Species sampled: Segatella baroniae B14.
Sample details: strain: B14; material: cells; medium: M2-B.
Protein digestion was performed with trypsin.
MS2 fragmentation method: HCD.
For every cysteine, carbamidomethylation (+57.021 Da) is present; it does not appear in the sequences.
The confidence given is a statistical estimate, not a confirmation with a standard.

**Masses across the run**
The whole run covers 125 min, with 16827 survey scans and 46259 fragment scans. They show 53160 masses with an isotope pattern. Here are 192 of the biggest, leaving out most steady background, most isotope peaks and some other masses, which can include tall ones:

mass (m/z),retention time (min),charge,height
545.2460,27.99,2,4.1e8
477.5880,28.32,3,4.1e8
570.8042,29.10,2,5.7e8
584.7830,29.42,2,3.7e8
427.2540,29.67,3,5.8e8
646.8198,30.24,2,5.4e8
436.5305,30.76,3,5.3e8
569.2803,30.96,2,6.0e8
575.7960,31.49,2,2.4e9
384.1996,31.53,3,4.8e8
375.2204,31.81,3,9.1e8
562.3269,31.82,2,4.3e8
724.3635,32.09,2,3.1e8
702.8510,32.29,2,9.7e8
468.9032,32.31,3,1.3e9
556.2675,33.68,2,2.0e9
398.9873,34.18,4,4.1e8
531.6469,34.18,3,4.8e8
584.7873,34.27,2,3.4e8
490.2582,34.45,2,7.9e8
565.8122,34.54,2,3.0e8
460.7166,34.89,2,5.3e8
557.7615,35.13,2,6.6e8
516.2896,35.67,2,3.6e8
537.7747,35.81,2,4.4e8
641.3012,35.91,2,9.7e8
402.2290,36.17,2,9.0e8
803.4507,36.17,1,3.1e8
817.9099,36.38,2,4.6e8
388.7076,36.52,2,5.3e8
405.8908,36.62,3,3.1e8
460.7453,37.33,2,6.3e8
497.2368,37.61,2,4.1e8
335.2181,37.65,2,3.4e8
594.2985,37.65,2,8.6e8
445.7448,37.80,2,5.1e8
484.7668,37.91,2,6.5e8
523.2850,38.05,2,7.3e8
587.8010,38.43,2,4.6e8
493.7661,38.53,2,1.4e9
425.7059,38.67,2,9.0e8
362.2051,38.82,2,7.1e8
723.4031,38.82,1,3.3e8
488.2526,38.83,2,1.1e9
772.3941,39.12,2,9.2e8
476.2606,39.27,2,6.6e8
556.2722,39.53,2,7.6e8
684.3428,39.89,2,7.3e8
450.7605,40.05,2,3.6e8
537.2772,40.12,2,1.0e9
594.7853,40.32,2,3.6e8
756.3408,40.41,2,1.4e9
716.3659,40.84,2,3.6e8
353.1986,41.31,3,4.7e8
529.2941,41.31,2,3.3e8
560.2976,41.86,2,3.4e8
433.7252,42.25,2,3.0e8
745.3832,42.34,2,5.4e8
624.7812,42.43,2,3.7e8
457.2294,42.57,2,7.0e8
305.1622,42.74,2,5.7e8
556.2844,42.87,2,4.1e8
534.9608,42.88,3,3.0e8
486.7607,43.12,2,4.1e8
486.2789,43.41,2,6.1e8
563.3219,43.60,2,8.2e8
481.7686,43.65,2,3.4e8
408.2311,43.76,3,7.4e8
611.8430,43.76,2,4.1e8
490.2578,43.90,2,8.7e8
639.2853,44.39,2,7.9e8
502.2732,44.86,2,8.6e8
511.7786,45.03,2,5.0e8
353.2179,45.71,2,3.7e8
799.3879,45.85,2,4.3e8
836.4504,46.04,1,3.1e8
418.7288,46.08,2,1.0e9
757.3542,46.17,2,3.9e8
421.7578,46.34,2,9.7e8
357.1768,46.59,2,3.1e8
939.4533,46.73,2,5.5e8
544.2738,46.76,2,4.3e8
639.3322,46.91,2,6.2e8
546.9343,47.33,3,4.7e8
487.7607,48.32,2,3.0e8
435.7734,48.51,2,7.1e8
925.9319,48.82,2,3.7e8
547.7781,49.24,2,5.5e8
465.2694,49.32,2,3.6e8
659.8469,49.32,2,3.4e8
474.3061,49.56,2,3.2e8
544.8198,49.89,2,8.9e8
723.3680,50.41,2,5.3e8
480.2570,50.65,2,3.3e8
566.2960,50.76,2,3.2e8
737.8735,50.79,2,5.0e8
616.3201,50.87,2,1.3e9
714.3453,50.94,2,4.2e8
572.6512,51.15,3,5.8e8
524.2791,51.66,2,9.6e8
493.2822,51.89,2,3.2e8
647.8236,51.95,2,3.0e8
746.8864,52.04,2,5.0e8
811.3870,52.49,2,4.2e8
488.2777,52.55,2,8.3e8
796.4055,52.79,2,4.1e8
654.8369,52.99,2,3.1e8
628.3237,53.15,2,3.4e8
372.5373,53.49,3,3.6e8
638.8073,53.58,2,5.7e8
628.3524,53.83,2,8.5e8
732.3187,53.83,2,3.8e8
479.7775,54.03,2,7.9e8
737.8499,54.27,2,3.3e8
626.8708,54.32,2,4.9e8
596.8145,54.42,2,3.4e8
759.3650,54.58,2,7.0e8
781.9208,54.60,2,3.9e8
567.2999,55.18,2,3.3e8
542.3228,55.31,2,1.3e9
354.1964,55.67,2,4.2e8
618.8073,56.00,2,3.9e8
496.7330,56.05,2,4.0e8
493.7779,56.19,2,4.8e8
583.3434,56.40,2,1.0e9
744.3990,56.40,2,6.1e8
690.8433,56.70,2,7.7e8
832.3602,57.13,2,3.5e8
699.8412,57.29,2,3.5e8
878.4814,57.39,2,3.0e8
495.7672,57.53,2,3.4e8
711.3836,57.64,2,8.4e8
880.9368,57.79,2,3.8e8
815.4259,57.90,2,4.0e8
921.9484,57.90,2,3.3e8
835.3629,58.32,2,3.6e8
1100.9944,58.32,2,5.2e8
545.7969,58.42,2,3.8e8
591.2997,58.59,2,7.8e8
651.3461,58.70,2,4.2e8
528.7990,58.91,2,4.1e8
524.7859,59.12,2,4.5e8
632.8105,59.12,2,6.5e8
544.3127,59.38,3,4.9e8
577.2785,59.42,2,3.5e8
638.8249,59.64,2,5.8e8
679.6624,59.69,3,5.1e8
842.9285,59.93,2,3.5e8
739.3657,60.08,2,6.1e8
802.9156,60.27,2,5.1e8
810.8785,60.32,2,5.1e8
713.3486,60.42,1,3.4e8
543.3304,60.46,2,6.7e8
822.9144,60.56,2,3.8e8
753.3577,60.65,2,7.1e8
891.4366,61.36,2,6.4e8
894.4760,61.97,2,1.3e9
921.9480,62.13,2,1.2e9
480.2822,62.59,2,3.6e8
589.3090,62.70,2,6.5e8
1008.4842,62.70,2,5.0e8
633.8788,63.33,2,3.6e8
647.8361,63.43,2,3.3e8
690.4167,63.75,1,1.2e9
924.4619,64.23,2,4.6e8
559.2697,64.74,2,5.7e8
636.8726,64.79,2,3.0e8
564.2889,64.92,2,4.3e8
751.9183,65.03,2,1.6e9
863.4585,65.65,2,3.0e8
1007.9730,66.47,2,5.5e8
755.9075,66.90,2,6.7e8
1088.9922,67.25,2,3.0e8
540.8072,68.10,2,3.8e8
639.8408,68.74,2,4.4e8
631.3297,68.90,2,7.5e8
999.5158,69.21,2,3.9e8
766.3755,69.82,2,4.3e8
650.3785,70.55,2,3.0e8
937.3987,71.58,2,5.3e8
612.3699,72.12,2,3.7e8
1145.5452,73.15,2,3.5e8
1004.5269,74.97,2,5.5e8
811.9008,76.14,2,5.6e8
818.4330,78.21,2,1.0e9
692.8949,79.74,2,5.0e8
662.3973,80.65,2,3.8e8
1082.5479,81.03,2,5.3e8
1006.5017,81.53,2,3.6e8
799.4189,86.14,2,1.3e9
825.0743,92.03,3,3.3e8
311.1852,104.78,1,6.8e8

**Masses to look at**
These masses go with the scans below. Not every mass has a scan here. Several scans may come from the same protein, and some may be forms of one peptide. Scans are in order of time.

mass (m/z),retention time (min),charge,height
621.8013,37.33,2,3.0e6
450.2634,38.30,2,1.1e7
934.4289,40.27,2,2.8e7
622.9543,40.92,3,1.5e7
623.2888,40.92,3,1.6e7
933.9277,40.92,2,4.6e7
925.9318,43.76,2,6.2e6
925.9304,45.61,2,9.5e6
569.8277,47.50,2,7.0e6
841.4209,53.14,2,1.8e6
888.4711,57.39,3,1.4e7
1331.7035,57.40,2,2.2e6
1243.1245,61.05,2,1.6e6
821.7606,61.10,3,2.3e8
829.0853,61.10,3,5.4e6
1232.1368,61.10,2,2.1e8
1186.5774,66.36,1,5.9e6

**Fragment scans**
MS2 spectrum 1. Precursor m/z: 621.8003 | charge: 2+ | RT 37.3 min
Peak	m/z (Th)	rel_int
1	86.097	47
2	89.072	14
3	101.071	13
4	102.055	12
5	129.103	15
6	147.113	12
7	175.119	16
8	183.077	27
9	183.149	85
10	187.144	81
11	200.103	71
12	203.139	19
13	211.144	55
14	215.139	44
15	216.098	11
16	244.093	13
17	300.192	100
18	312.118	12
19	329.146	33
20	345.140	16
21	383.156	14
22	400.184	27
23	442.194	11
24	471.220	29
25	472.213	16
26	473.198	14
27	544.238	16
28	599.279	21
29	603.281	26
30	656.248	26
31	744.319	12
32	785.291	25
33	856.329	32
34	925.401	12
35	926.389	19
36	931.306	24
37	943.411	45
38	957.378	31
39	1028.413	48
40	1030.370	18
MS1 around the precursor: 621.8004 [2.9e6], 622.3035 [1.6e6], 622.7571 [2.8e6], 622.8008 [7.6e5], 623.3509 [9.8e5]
Assignment: AQEAAQTNEPIA
Match confidence: high
Source protein: Putative lipoprotein (PBR_1365, D8DUP2, Segatella baroniae)
Assignments:
y2+: 203.139
y3+: 300.192
b2+: 200.103
b3+: 329.146
b4+: 400.184
b5+: 471.220
b6+: 599.279
b9+: 943.411
b2-NH3+: 183.077
b3-NH3+: 312.118
b4-NH3+: 383.156
b9-H2O+: 925.401
b9-NH3+: 926.389
int. PI-CO: 183.149
int. PI: 211.144
int. TN: 216.098
int. NE: 244.093
int. TNE: 345.140
int. TNEP: 442.194
int. QTNE: 473.198
imm(L/I): 86.097
imm(Q): 101.071
imm(E): 102.055

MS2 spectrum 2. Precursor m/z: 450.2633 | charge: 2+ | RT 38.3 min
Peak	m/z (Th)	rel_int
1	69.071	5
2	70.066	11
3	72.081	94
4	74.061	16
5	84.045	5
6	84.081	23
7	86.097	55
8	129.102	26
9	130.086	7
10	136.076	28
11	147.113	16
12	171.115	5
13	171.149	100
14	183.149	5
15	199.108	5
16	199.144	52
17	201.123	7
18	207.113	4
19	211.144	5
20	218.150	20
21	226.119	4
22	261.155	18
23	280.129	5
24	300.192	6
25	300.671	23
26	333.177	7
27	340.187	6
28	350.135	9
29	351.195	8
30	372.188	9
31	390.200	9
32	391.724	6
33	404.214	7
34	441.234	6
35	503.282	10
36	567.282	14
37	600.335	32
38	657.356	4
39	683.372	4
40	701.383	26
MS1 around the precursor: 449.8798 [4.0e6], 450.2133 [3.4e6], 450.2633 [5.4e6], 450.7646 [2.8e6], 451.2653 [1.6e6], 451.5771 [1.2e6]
Assignment: VVTPLENK
Match confidence: high
Source protein: Putative lipoprotein (PBR_1365, D8DUP2, Segatella baroniae)
Assignments:
y1+: 147.113
y2+: 261.155
y3+: 390.200
y4+: 503.282
y5+: 600.335
y5++: 300.671
y6+: 701.383
y6++: 351.195
b2+: 199.144
b3+: 300.192
y1-H2O+: 129.102
y1-NH3+: 130.086
y3-H2O+: 372.188
y6-H2O+: 683.372
y7-H2O++: 391.724
a2+: 171.149
int. TP-CO: 171.115
int. PL-CO: 183.149
int. TP: 199.108
int. VT: 201.123
int. PL: 211.144
int. PLE: 340.187
int. TPLE: 441.234
imm(P): 70.066
imm(V): 72.081
imm(T): 74.061
imm(E-H2O): 84.045
imm(K-NH3): 84.081
imm(L/I): 86.097

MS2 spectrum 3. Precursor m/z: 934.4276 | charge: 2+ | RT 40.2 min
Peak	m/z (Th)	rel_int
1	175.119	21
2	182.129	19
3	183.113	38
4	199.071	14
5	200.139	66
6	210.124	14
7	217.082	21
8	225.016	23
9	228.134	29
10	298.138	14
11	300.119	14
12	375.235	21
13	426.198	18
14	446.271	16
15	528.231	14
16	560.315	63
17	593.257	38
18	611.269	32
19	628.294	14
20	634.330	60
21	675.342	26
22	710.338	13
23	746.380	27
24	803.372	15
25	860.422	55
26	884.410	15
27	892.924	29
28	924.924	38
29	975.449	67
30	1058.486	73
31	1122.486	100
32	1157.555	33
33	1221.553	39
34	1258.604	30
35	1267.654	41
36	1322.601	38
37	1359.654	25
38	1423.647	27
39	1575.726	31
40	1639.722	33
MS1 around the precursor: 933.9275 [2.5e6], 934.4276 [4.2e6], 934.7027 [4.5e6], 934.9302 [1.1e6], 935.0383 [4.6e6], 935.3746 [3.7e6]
Assignment: QVSETTVM[Oxidation]DNADNATVR as its M+1 isotope
Match confidence: high
Source protein: Putative lipoprotein (PBR_1365, D8DUP2, Segatella baroniae)
Assignments:
y1+: 175.119
y3+: 375.235
y4+: 446.271
y5+: 560.315
y6+: 675.342
y7+: 746.380
y8+: 860.422
y9+: 975.449
y10+: 1122.486
y11+: 1221.553
y12+: 1322.601
y13+: 1423.647
y15+: 1639.722
b2+: 228.134
y10-CH4SO+: 1058.486
y11-CH4SO+: 1157.555
y12-CH4SO+: 1258.604
y13-CH4SO+: 1359.654
y15-CH4SO+: 1575.726
b2-H2O+: 210.124
b3-NH3+: 298.138
b4-H2O+: 426.198
b5-NH3+: 528.231
b6-H2O+: 628.294
a2+: 200.139
p-H2O++: 924.924
int. SE-H2O: 199.071
int. SE: 217.082

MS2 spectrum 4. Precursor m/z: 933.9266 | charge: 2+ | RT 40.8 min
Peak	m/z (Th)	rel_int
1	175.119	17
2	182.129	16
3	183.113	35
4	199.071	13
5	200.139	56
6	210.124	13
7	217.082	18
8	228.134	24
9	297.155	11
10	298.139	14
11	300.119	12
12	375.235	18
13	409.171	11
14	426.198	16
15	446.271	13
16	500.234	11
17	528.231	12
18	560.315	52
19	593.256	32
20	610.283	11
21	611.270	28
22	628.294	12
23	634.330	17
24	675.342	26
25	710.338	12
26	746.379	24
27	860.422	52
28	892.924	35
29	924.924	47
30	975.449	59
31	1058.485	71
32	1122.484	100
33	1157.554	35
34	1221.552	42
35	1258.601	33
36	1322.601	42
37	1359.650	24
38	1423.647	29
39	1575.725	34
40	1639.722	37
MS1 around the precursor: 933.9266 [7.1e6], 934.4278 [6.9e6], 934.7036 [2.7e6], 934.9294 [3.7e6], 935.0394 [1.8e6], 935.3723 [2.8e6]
Assignment: QVSETTVM[Oxidation]DNADNATVR
Match confidence: high
Source protein: Putative lipoprotein (PBR_1365, D8DUP2, Segatella baroniae)
Assignments:
y1+: 175.119
y3+: 375.235
y4+: 446.271
y5+: 560.315
y6+: 675.342
y7+: 746.379
y8+: 860.422
y9+: 975.449
y10+: 1122.484
y11+: 1221.552
y12+: 1322.601
y13+: 1423.647
y15+: 1639.722
b2+: 228.134
y10-CH4SO+: 1058.485
y11-CH4SO+: 1157.554
y12-CH4SO+: 1258.601
y13-CH4SO+: 1359.650
y15-CH4SO+: 1575.725
b2-H2O+: 210.124
b3-H2O+: 297.155
b3-NH3+: 298.139
b4-H2O+: 426.198
b5-NH3+: 528.231
b6-H2O+: 628.294
a2+: 200.139
p-H2O++: 924.924
int. SE-H2O: 199.071
int. SE: 217.082

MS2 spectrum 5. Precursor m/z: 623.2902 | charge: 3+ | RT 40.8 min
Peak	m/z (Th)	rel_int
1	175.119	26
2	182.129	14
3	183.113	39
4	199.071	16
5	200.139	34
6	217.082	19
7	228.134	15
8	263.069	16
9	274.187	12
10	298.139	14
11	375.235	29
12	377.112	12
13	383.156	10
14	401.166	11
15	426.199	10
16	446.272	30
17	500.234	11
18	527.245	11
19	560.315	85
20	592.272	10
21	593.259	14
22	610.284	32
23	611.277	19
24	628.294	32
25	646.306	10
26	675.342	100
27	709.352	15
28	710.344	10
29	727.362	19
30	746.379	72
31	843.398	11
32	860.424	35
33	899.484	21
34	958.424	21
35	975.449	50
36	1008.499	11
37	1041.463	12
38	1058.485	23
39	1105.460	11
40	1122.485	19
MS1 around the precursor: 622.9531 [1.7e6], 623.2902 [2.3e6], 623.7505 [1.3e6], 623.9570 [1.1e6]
Assignment: QVSETTVM[Oxidation]DNADNATVR as its M+1 isotope
Match confidence: high
Source protein: Putative lipoprotein (PBR_1365, D8DUP2, Segatella baroniae)
Assignments:
y1+: 175.119
y2+: 274.187
y3+: 375.235
y4+: 446.272
y5+: 560.315
y6+: 675.342
y7+: 746.379
y8+: 860.424
y9+: 975.449
y10+: 1122.485
y11++: 611.277
b2+: 228.134
b6+: 646.306
y8-NH3+: 843.398
y9-NH3+: 958.424
y10-CH4SO+: 1058.485
y10-NH3+: 1105.460
b3-NH3+: 298.139
b4-H2O+: 426.199
b5-H2O+: 527.245
b6-H2O+: 628.294
b7-H2O+: 727.362
a2+: 200.139
int. SE-H2O: 199.071
int. SE: 217.082
int. M[Oxidation]D: 263.069
int. M[Oxidation]DN: 377.112

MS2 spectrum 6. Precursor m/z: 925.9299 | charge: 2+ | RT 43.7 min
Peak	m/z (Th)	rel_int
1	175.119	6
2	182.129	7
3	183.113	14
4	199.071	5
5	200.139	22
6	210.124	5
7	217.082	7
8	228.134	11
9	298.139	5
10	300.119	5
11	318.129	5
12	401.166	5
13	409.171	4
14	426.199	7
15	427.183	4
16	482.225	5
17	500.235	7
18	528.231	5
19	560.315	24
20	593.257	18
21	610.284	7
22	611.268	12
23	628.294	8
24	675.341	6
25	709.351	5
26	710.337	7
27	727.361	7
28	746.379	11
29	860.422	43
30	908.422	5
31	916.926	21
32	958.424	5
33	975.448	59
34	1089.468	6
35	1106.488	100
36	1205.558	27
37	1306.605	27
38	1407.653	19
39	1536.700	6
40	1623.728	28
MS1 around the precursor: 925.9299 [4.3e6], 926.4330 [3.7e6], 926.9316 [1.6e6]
Against scan 4, this peptide measures about 15.99 Da lighter. Recurring here: scan 4's b2+, y1+, y5+, y6+, y7+, y8+ and y9+. Shifted by that mass: that scan's y10+ to 1106.488, y11+ to 1205.558, y12+ to 1306.605, y13+ to 1407.653, y15+ to 1623.728.
Assignment: QVSETTVMDNADNATVR
Match confidence: high
Source protein: Putative lipoprotein (PBR_1365, D8DUP2, Segatella baroniae)
Assignments:
y1+: 175.119
y5+: 560.315
y6+: 675.341
y7+: 746.379
y8+: 860.422
y9+: 975.448
y10+: 1106.488
y11+: 1205.558
y12+: 1306.605
y13+: 1407.653
y14+: 1536.700
y15+: 1623.728
b2+: 228.134
y9-NH3+: 958.424
y10-NH3+: 1089.468
b2-H2O+: 210.124
b3-NH3+: 298.139
b4-H2O+: 426.199
b4-NH3+: 427.183
b5-NH3+: 528.231
b6-H2O+: 628.294
b7-H2O+: 727.361
a2+: 200.139
p-H2O++: 916.926
int. SE-H2O: 199.071
int. SE: 217.082
int. SET-H2O: 300.119
int. SET: 318.129

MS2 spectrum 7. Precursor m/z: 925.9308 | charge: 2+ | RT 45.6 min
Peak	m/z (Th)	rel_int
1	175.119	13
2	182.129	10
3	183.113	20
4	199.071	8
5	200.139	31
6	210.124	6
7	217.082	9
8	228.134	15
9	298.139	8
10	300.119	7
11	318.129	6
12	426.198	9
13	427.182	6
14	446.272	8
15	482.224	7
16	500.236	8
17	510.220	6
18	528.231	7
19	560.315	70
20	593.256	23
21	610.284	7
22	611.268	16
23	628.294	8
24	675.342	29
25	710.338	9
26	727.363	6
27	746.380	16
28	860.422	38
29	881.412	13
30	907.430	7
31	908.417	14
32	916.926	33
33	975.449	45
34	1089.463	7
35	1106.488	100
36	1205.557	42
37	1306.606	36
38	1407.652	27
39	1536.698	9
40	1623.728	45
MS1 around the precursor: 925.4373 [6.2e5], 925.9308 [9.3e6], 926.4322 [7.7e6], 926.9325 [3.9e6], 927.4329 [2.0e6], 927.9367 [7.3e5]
Same precursor as scan 6, but 2 min later. Shared peaks include scan 6's y8+, y9+, y10+, y11+, y12+, y13+, y14+ and y15+.
Assignment: QVSETTVMDNADNATVR
Match confidence: high
Source protein: Putative lipoprotein (PBR_1365, D8DUP2, Segatella baroniae)
Assignments:
y1+: 175.119
y4+: 446.272
y5+: 560.315
y6+: 675.342
y7+: 746.380
y8+: 860.422
y9+: 975.449
y10+: 1106.488
y11+: 1205.557
y12+: 1306.606
y13+: 1407.652
y14+: 1536.698
y15+: 1623.728
b2+: 228.134
y10-NH3+: 1089.463
b2-H2O+: 210.124
b3-NH3+: 298.139
b4-H2O+: 426.198
b4-NH3+: 427.182
b5-NH3+: 528.231
b6-H2O+: 628.294
b7-H2O+: 727.363
a2+: 200.139
p-H2O++: 916.926
int. SE-H2O: 199.071
int. SE: 217.082
int. SET-H2O: 300.119
int. SET: 318.129

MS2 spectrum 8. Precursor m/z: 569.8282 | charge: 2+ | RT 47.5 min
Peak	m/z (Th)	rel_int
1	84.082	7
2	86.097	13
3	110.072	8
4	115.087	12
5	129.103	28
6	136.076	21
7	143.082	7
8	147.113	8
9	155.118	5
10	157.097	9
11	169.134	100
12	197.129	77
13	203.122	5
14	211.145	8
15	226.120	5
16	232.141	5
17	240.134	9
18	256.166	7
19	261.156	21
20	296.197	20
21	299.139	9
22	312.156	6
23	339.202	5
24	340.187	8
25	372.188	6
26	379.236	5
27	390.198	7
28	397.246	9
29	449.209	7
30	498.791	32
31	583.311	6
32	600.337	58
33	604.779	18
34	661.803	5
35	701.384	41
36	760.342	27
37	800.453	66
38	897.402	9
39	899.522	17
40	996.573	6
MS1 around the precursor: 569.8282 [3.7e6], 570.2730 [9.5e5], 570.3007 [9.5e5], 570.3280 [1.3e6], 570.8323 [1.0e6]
Compared with scan 2, the neutral mass is about 239.13 Da heavier. Shared peaks include that scan's y1+, y2+, y3+, y5+ and y6+.
Assignment: AAPVVTPLENK
Match confidence: high
Source protein: Putative lipoprotein (PBR_1365, D8DUP2, Segatella baroniae)
Assignments:
y1+: 147.113
y2+: 261.156
y3+: 390.198
y5+: 600.337
y6+: 701.384
y7+: 800.453
y8+: 899.522
y9+: 996.573
y9++: 498.791
b2+: 143.082
b3+: 240.134
b4+: 339.202
y1-H2O+: 129.103
y3-H2O+: 372.188
y5-NH3+: 583.311
a2+: 115.087
int. PV-CO: 169.134
int. PV: 197.129
int. PL: 211.145
int. PVV: 296.197
int. PLE: 340.187
int. PVVT: 397.246
imm(K-NH3): 84.082
imm(L/I): 86.097

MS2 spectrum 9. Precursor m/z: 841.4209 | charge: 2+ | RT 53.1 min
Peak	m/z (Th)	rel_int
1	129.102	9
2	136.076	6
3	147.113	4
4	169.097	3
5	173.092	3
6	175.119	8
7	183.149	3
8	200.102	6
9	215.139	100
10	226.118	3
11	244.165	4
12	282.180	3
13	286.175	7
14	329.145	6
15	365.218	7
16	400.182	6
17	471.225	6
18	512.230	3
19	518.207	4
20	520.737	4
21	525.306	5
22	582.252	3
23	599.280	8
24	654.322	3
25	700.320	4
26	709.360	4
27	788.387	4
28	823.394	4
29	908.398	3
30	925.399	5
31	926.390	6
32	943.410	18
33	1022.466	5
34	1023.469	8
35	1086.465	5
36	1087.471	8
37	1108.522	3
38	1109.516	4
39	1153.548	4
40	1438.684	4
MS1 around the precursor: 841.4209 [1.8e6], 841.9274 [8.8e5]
Against scan 1, this peptide measures about 439.24 Da heavier. Shared peaks include that scan's b2+, b3+, b4+, b6+ and b9+.
Assignment: AQEAAQTNEPIATAAPV
Match confidence: high
Source protein: Putative lipoprotein (PBR_1365, D8DUP2, Segatella baroniae)
Assignments:
y2+: 215.139
y3+: 286.175
b2+: 200.102
b3+: 329.145
b4+: 400.182
b6+: 599.280
b7+: 700.320
b9+: 943.410
b11+: 1153.548
b6-NH3+: 582.252
b9-H2O+: 925.399
b9-NH3+: 926.390
int. AP: 169.097
int. AT: 173.092
int. PIA: 282.180

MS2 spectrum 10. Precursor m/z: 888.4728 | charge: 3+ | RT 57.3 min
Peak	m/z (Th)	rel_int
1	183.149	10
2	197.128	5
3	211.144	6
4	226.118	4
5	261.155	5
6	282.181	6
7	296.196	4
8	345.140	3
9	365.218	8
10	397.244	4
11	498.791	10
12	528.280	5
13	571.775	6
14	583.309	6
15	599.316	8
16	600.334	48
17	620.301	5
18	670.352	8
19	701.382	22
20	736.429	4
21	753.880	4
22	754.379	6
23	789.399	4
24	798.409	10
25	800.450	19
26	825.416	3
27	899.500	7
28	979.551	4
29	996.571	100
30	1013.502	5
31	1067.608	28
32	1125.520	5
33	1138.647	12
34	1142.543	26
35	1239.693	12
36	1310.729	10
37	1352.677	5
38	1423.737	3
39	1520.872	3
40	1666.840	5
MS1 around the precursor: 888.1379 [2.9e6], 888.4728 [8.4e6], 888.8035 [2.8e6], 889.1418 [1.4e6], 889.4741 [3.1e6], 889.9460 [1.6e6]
Assignment: AKAQEAAQTNEPIATAAPVVTPLENK as its M+1 isotope
Match confidence: high
Source protein: Putative lipoprotein (PBR_1365, D8DUP2, Segatella baroniae)
Assignments:
y2+: 261.155
y5+: 600.334
y6+: 701.382
y7+: 800.450
y9+: 996.571
y9++: 498.791
y10+: 1067.608
y11+: 1138.647
y12+: 1239.693
y13+: 1310.729
y15+: 1520.872
b5+: 528.280
b6+: 599.316
b7+: 670.352
b8+: 798.409
b10+: 1013.502
b11+: 1142.543
b11++: 571.775
b12++: 620.301
b13+: 1352.677
b17+: 1666.840
y5-NH3+: 583.309
y9-NH3+: 979.551
b11-NH3+: 1125.520
b15-H2O++: 753.880
b15-NH3++: 754.379
b16-H2O++: 789.399
b17-NH3++: 825.416
int. PI-CO: 183.149
int. PV: 197.128
int. PI: 211.144
int. PIA: 282.181
int. PVV: 296.196
int. TNE: 345.140
int. PVVT: 397.244

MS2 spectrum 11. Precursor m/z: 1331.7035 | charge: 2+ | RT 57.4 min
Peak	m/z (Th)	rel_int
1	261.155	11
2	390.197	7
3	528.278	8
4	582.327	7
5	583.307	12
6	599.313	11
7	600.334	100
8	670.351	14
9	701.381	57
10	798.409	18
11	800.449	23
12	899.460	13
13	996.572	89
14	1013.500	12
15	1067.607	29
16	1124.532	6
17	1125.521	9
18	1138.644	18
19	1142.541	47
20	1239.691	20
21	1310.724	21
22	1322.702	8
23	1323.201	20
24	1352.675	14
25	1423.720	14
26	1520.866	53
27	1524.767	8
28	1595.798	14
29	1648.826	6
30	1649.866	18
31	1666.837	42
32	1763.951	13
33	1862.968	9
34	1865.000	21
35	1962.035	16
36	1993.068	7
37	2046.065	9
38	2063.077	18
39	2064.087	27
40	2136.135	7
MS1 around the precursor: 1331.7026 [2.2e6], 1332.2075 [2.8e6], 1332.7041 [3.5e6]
Against scan 8, this peptide measures about 1523.75 Da heavier. Shared peaks include that scan's y2+, y3+, y5+, y6+, y7+ and y9+. Shifted by that mass: that scan's b2+ to 1666.837 (b17+ here), b4+ to 1862.968 (b19+ here).
Assignment: AKAQEAAQTNEPIATAAPVVTPLENK
Match confidence: high
Source protein: Putative lipoprotein (PBR_1365, D8DUP2, Segatella baroniae)
Assignments:
y2+: 261.155
y3+: 390.197
y5+: 600.334
y6+: 701.381
y7+: 800.449
y9+: 996.572
y10+: 1067.607
y11+: 1138.644
y12+: 1239.691
y13+: 1310.724
y15+: 1520.866
y17+: 1763.951
y18+: 1865.000
y19+: 1993.068
y20+: 2064.087
b5+: 528.278
b6+: 599.313
b7+: 670.351
b8+: 798.409
b9+: 899.460
b10+: 1013.500
b11+: 1142.541
b13+: 1352.675
b14+: 1423.720
b15+: 1524.767
b16+: 1595.798
b17+: 1666.837
b19+: 1862.968
b20+: 1962.035
b21+: 2063.077
y5-H2O+: 582.327
y5-NH3+: 583.307
b11-H2O+: 1124.532
b11-NH3+: 1125.521
b17-H2O+: 1648.826
p-H2O++: 1322.702
p-NH3++: 1323.201

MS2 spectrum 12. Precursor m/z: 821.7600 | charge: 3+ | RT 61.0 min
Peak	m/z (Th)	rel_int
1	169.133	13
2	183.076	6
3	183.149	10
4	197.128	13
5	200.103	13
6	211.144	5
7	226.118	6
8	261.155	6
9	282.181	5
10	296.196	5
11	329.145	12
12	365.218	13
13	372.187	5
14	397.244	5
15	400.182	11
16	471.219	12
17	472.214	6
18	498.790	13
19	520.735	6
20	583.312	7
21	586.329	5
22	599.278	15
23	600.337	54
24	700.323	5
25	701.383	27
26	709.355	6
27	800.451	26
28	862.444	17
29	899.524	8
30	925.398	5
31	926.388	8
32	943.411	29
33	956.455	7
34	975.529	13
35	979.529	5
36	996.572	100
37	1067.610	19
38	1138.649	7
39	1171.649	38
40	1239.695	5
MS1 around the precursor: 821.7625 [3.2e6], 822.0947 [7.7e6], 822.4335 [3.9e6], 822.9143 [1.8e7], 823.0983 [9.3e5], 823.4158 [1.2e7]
Relative to scan 11, this peptide measures about 199.13 Da lighter. Recurring here: that scan's y2+, y5+, y6+, y7+, y9+, y10+, y11+ and y12+. Moved by the same mass: scan 11's b5+ to 329.145 (b3+ here), b6+ to 400.182 (b4+ here), b7+ to 471.219 (b5+ here), b8+ to 599.278 (b6+ here), b9+ to 700.323 (b7+ here).
Assignment: AQEAAQTNEPIATAAPVVTPLENK
Match confidence: high
Source protein: Putative lipoprotein (PBR_1365, D8DUP2, Segatella baroniae)
Assignments:
y2+: 261.155
y5+: 600.337
y6+: 701.383
y7+: 800.451
y8+: 899.524
y9+: 996.572
y9++: 498.790
y10+: 1067.610
y11+: 1138.649
y12+: 1239.695
b2+: 200.103
b3+: 329.145
b4+: 400.182
b5+: 471.219
b6+: 599.278
b7+: 700.323
b9+: 943.411
y3-H2O+: 372.187
y5-NH3+: 583.312
b2-NH3+: 183.076
b9-H2O+: 925.398
b9-NH3+: 926.388
int. PV-CO: 169.133
int. PI-CO: 183.149
int. PV: 197.128
int. PI: 211.144
int. PIA: 282.181
int. PVV: 296.196
int. PVVT: 397.244

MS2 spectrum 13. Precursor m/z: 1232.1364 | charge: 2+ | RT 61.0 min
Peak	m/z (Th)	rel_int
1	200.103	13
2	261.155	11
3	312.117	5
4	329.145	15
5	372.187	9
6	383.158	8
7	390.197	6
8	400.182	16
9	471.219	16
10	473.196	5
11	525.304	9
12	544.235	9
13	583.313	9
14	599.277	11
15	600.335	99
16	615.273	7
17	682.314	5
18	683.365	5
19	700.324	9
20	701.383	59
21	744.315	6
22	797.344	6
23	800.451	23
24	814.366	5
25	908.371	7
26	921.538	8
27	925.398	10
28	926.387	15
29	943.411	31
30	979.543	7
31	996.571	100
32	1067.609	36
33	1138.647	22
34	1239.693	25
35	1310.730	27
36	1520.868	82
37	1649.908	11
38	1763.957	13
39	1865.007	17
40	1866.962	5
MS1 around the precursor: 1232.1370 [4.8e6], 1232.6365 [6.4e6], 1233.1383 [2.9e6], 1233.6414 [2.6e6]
Same neutral mass as scan 12, at another charge and at about the same time. The peaks in common include scan 12's y2+, y5+, y6+, y7+, y9+, y10+, y11+ and y12+.
Assignment: AQEAAQTNEPIATAAPVVTPLENK
Match confidence: high
Source protein: Putative lipoprotein (PBR_1365, D8DUP2, Segatella baroniae)
Assignments:
y2+: 261.155
y3+: 390.197
y5+: 600.335
y6+: 701.383
y7+: 800.451
y9+: 996.571
y10+: 1067.609
y11+: 1138.647
y12+: 1239.693
y13+: 1310.730
y15+: 1520.868
y16+: 1649.908
y17+: 1763.957
y18+: 1865.007
b2+: 200.103
b3+: 329.145
b4+: 400.182
b5+: 471.219
b6+: 599.277
b7+: 700.324
b8+: 814.366
b9+: 943.411
y3-H2O+: 372.187
y5-NH3+: 583.313
y6-H2O+: 683.365
y9-NH3+: 979.543
b3-NH3+: 312.117
b4-NH3+: 383.158
b7-H2O+: 682.314
b8-NH3+: 797.344
b9-H2O+: 925.398
b9-NH3+: 926.387
int. QTNE: 473.196
int. PIATAA: 525.304

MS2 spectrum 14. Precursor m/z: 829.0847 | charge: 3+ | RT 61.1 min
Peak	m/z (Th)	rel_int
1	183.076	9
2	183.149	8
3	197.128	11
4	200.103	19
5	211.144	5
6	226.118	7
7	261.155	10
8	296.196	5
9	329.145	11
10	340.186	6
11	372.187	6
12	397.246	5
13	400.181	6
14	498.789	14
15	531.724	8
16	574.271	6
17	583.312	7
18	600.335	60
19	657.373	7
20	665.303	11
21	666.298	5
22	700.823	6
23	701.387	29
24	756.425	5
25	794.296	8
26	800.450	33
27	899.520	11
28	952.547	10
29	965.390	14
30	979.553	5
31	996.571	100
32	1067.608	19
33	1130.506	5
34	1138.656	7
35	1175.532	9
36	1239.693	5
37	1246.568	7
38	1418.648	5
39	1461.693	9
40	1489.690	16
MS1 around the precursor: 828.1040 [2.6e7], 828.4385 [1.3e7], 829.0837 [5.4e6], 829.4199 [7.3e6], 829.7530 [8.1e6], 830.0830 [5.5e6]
Against scan 13, the neutral mass is about 21.97 Da heavier. Recurring here: scan 13's y2+, y5+, y6+, y7+, y9+, y10+, y11+ and y12+. Moved by the same mass: that scan's b9+ to 965.390.
Assignment: AQEAAQTNEPIATAAPVVTPLENK, carrying a sodium ion in place of a proton (+21.982 Da) at an undetermined site
Match confidence: fairly high
Source protein: Putative lipoprotein (PBR_1365, D8DUP2, Segatella baroniae)
Assignments:
y2+: 261.155
y5+: 600.335
y6+: 701.387
y7+: 800.450
y8+: 899.520
y9+: 996.571
y9++: 498.789
y10+: 1067.608
y11+: 1138.656
y12+: 1239.693
b2+: 200.103
b3+: 329.145
b4+: 400.181
b9+: 965.390
b11+: 1175.532
b12+: 1246.568
b14+: 1418.648
b15+: 1489.690
y3-H2O+: 372.187
y5-NH3+: 583.312
y9-NH3+: 979.553
b2-NH3+: 183.076
a15+: 1461.693
int. PI-CO: 183.149
int. PV: 197.128
int. PI: 211.144
int. PVV: 296.196
int. PLE: 340.186
int. PVVT: 397.246

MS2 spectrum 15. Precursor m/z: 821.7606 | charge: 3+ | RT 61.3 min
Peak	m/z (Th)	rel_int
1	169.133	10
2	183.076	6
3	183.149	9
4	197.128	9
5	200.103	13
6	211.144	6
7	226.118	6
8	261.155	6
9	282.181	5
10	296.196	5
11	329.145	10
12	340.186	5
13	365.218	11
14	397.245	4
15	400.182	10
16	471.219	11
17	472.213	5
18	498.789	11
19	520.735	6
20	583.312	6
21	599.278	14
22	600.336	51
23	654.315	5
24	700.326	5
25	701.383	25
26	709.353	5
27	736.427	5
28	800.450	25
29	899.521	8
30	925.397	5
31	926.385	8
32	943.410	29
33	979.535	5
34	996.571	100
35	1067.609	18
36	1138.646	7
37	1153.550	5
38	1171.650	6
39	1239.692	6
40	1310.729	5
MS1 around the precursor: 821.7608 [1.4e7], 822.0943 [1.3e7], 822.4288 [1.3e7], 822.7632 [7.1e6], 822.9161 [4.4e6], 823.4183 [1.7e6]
The same neutral mass as scan 13, in a different charge state and at about the same time. Shared peaks include that scan's y5+, y6+, y7+, y9+, y10+, y11+, y12+ and y13+.
Assignment: AQEAAQTNEPIATAAPVVTPLENK
Match confidence: high
Source protein: Putative lipoprotein (PBR_1365, D8DUP2, Segatella baroniae)
Assignments:
y2+: 261.155
y5+: 600.336
y6+: 701.383
y7+: 800.450
y8+: 899.521
y9+: 996.571
y9++: 498.789
y10+: 1067.609
y11+: 1138.646
y12+: 1239.692
y13+: 1310.729
b2+: 200.103
b3+: 329.145
b4+: 400.182
b5+: 471.219
b6+: 599.278
b7+: 700.326
b9+: 943.410
b11+: 1153.550
y5-NH3+: 583.312
b2-NH3+: 183.076
b9-H2O+: 925.397
b9-NH3+: 926.385
int. PV-CO: 169.133
int. PI-CO: 183.149
int. PV: 197.128
int. PI: 211.144
int. PIA: 282.181
int. PVV: 296.196
int. EPI: 340.186
int. PVVT: 397.245

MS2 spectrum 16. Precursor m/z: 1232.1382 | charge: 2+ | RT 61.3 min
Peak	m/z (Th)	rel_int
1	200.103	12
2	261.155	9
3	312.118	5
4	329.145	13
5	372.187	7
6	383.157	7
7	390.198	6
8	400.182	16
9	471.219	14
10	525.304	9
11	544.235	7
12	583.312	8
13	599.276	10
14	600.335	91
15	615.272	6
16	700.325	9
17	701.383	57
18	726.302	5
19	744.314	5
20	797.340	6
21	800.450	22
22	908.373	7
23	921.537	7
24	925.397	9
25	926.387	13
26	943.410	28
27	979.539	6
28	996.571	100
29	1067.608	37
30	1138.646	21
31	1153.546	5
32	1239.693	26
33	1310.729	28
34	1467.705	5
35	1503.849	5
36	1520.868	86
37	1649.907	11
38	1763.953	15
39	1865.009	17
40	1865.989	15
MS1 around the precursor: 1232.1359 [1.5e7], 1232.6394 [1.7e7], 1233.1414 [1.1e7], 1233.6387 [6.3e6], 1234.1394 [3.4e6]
The same neutral mass as scan 15, in a different charge state and at about the same time. Recurring here: that scan's y5+, y6+, y7+, y9+, y10+, y11+, y12+ and y13+.
Assignment: AQEAAQTNEPIATAAPVVTPLENK
Match confidence: high
Source protein: Putative lipoprotein (PBR_1365, D8DUP2, Segatella baroniae)
Assignments:
y2+: 261.155
y3+: 390.198
y5+: 600.335
y6+: 701.383
y7+: 800.450
y9+: 996.571
y10+: 1067.608
y11+: 1138.646
y12+: 1239.693
y13+: 1310.729
y15+: 1520.868
y16+: 1649.907
y17+: 1763.953
y18+: 1865.009
b2+: 200.103
b3+: 329.145
b4+: 400.182
b5+: 471.219
b6+: 599.276
b7+: 700.325
b9+: 943.410
b11+: 1153.546
b15+: 1467.705
y3-H2O+: 372.187
y5-NH3+: 583.312
y9-NH3+: 979.539
y15-NH3+: 1503.849
b3-NH3+: 312.118
b4-NH3+: 383.157
b8-NH3+: 797.340
b9-H2O+: 925.397
b9-NH3+: 926.387
int. PIATAA: 525.304

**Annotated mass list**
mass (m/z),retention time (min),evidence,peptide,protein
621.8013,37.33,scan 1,AQEAAQTNEPIA,Putative lipoprotein (D8DUP2)
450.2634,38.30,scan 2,VVTPLENK,Putative lipoprotein (D8DUP2)
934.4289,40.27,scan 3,QVSETTVM[Oxidation]DNADNATVR as its M+1 isotope,Putative lipoprotein (D8DUP2)
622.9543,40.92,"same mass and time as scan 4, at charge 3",QVSETTVM[Oxidation]DNADNATVR,Putative lipoprotein (D8DUP2)
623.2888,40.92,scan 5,QVSETTVM[Oxidation]DNADNATVR as its M+1 isotope,Putative lipoprotein (D8DUP2)
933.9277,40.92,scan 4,QVSETTVM[Oxidation]DNADNATVR,Putative lipoprotein (D8DUP2)
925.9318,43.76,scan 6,QVSETTVMDNADNATVR,Putative lipoprotein (D8DUP2)
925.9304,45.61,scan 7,QVSETTVMDNADNATVR,Putative lipoprotein (D8DUP2)
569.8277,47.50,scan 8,AAPVVTPLENK,Putative lipoprotein (D8DUP2)
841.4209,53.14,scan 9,AQEAAQTNEPIATAAPV,Putative lipoprotein (D8DUP2)
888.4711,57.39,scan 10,AKAQEAAQTNEPIATAAPVVTPLENK as its M+1 isotope,Putative lipoprotein (D8DUP2)
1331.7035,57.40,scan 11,AKAQEAAQTNEPIATAAPVVTPLENK,Putative lipoprotein (D8DUP2)
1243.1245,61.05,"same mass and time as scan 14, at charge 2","AQEAAQTNEPIATAAPVVTPLENK plus a sodium ion in place of a proton (+21.982 Da), site not determined",Putative lipoprotein (D8DUP2)
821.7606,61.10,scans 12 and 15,AQEAAQTNEPIATAAPVVTPLENK,Putative lipoprotein (D8DUP2)
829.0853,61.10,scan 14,"AQEAAQTNEPIATAAPVVTPLENK and a sodium ion in place of a proton (+21.982 Da), position not fixed by the fragments",Putative lipoprotein (D8DUP2)
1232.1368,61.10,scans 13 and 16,AQEAAQTNEPIATAAPVVTPLENK,Putative lipoprotein (D8DUP2)
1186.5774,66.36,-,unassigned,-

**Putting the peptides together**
- Scans 1, 2, 3, 4, 5, 6, 7, 8, 9, 10, 11, 12, 13, 14, 15 and 16: 7 peptides of Putative lipoprotein (PBR_1365, D8DUP2, Segatella baroniae). These scans cover residues 34-76 of its 162 residues.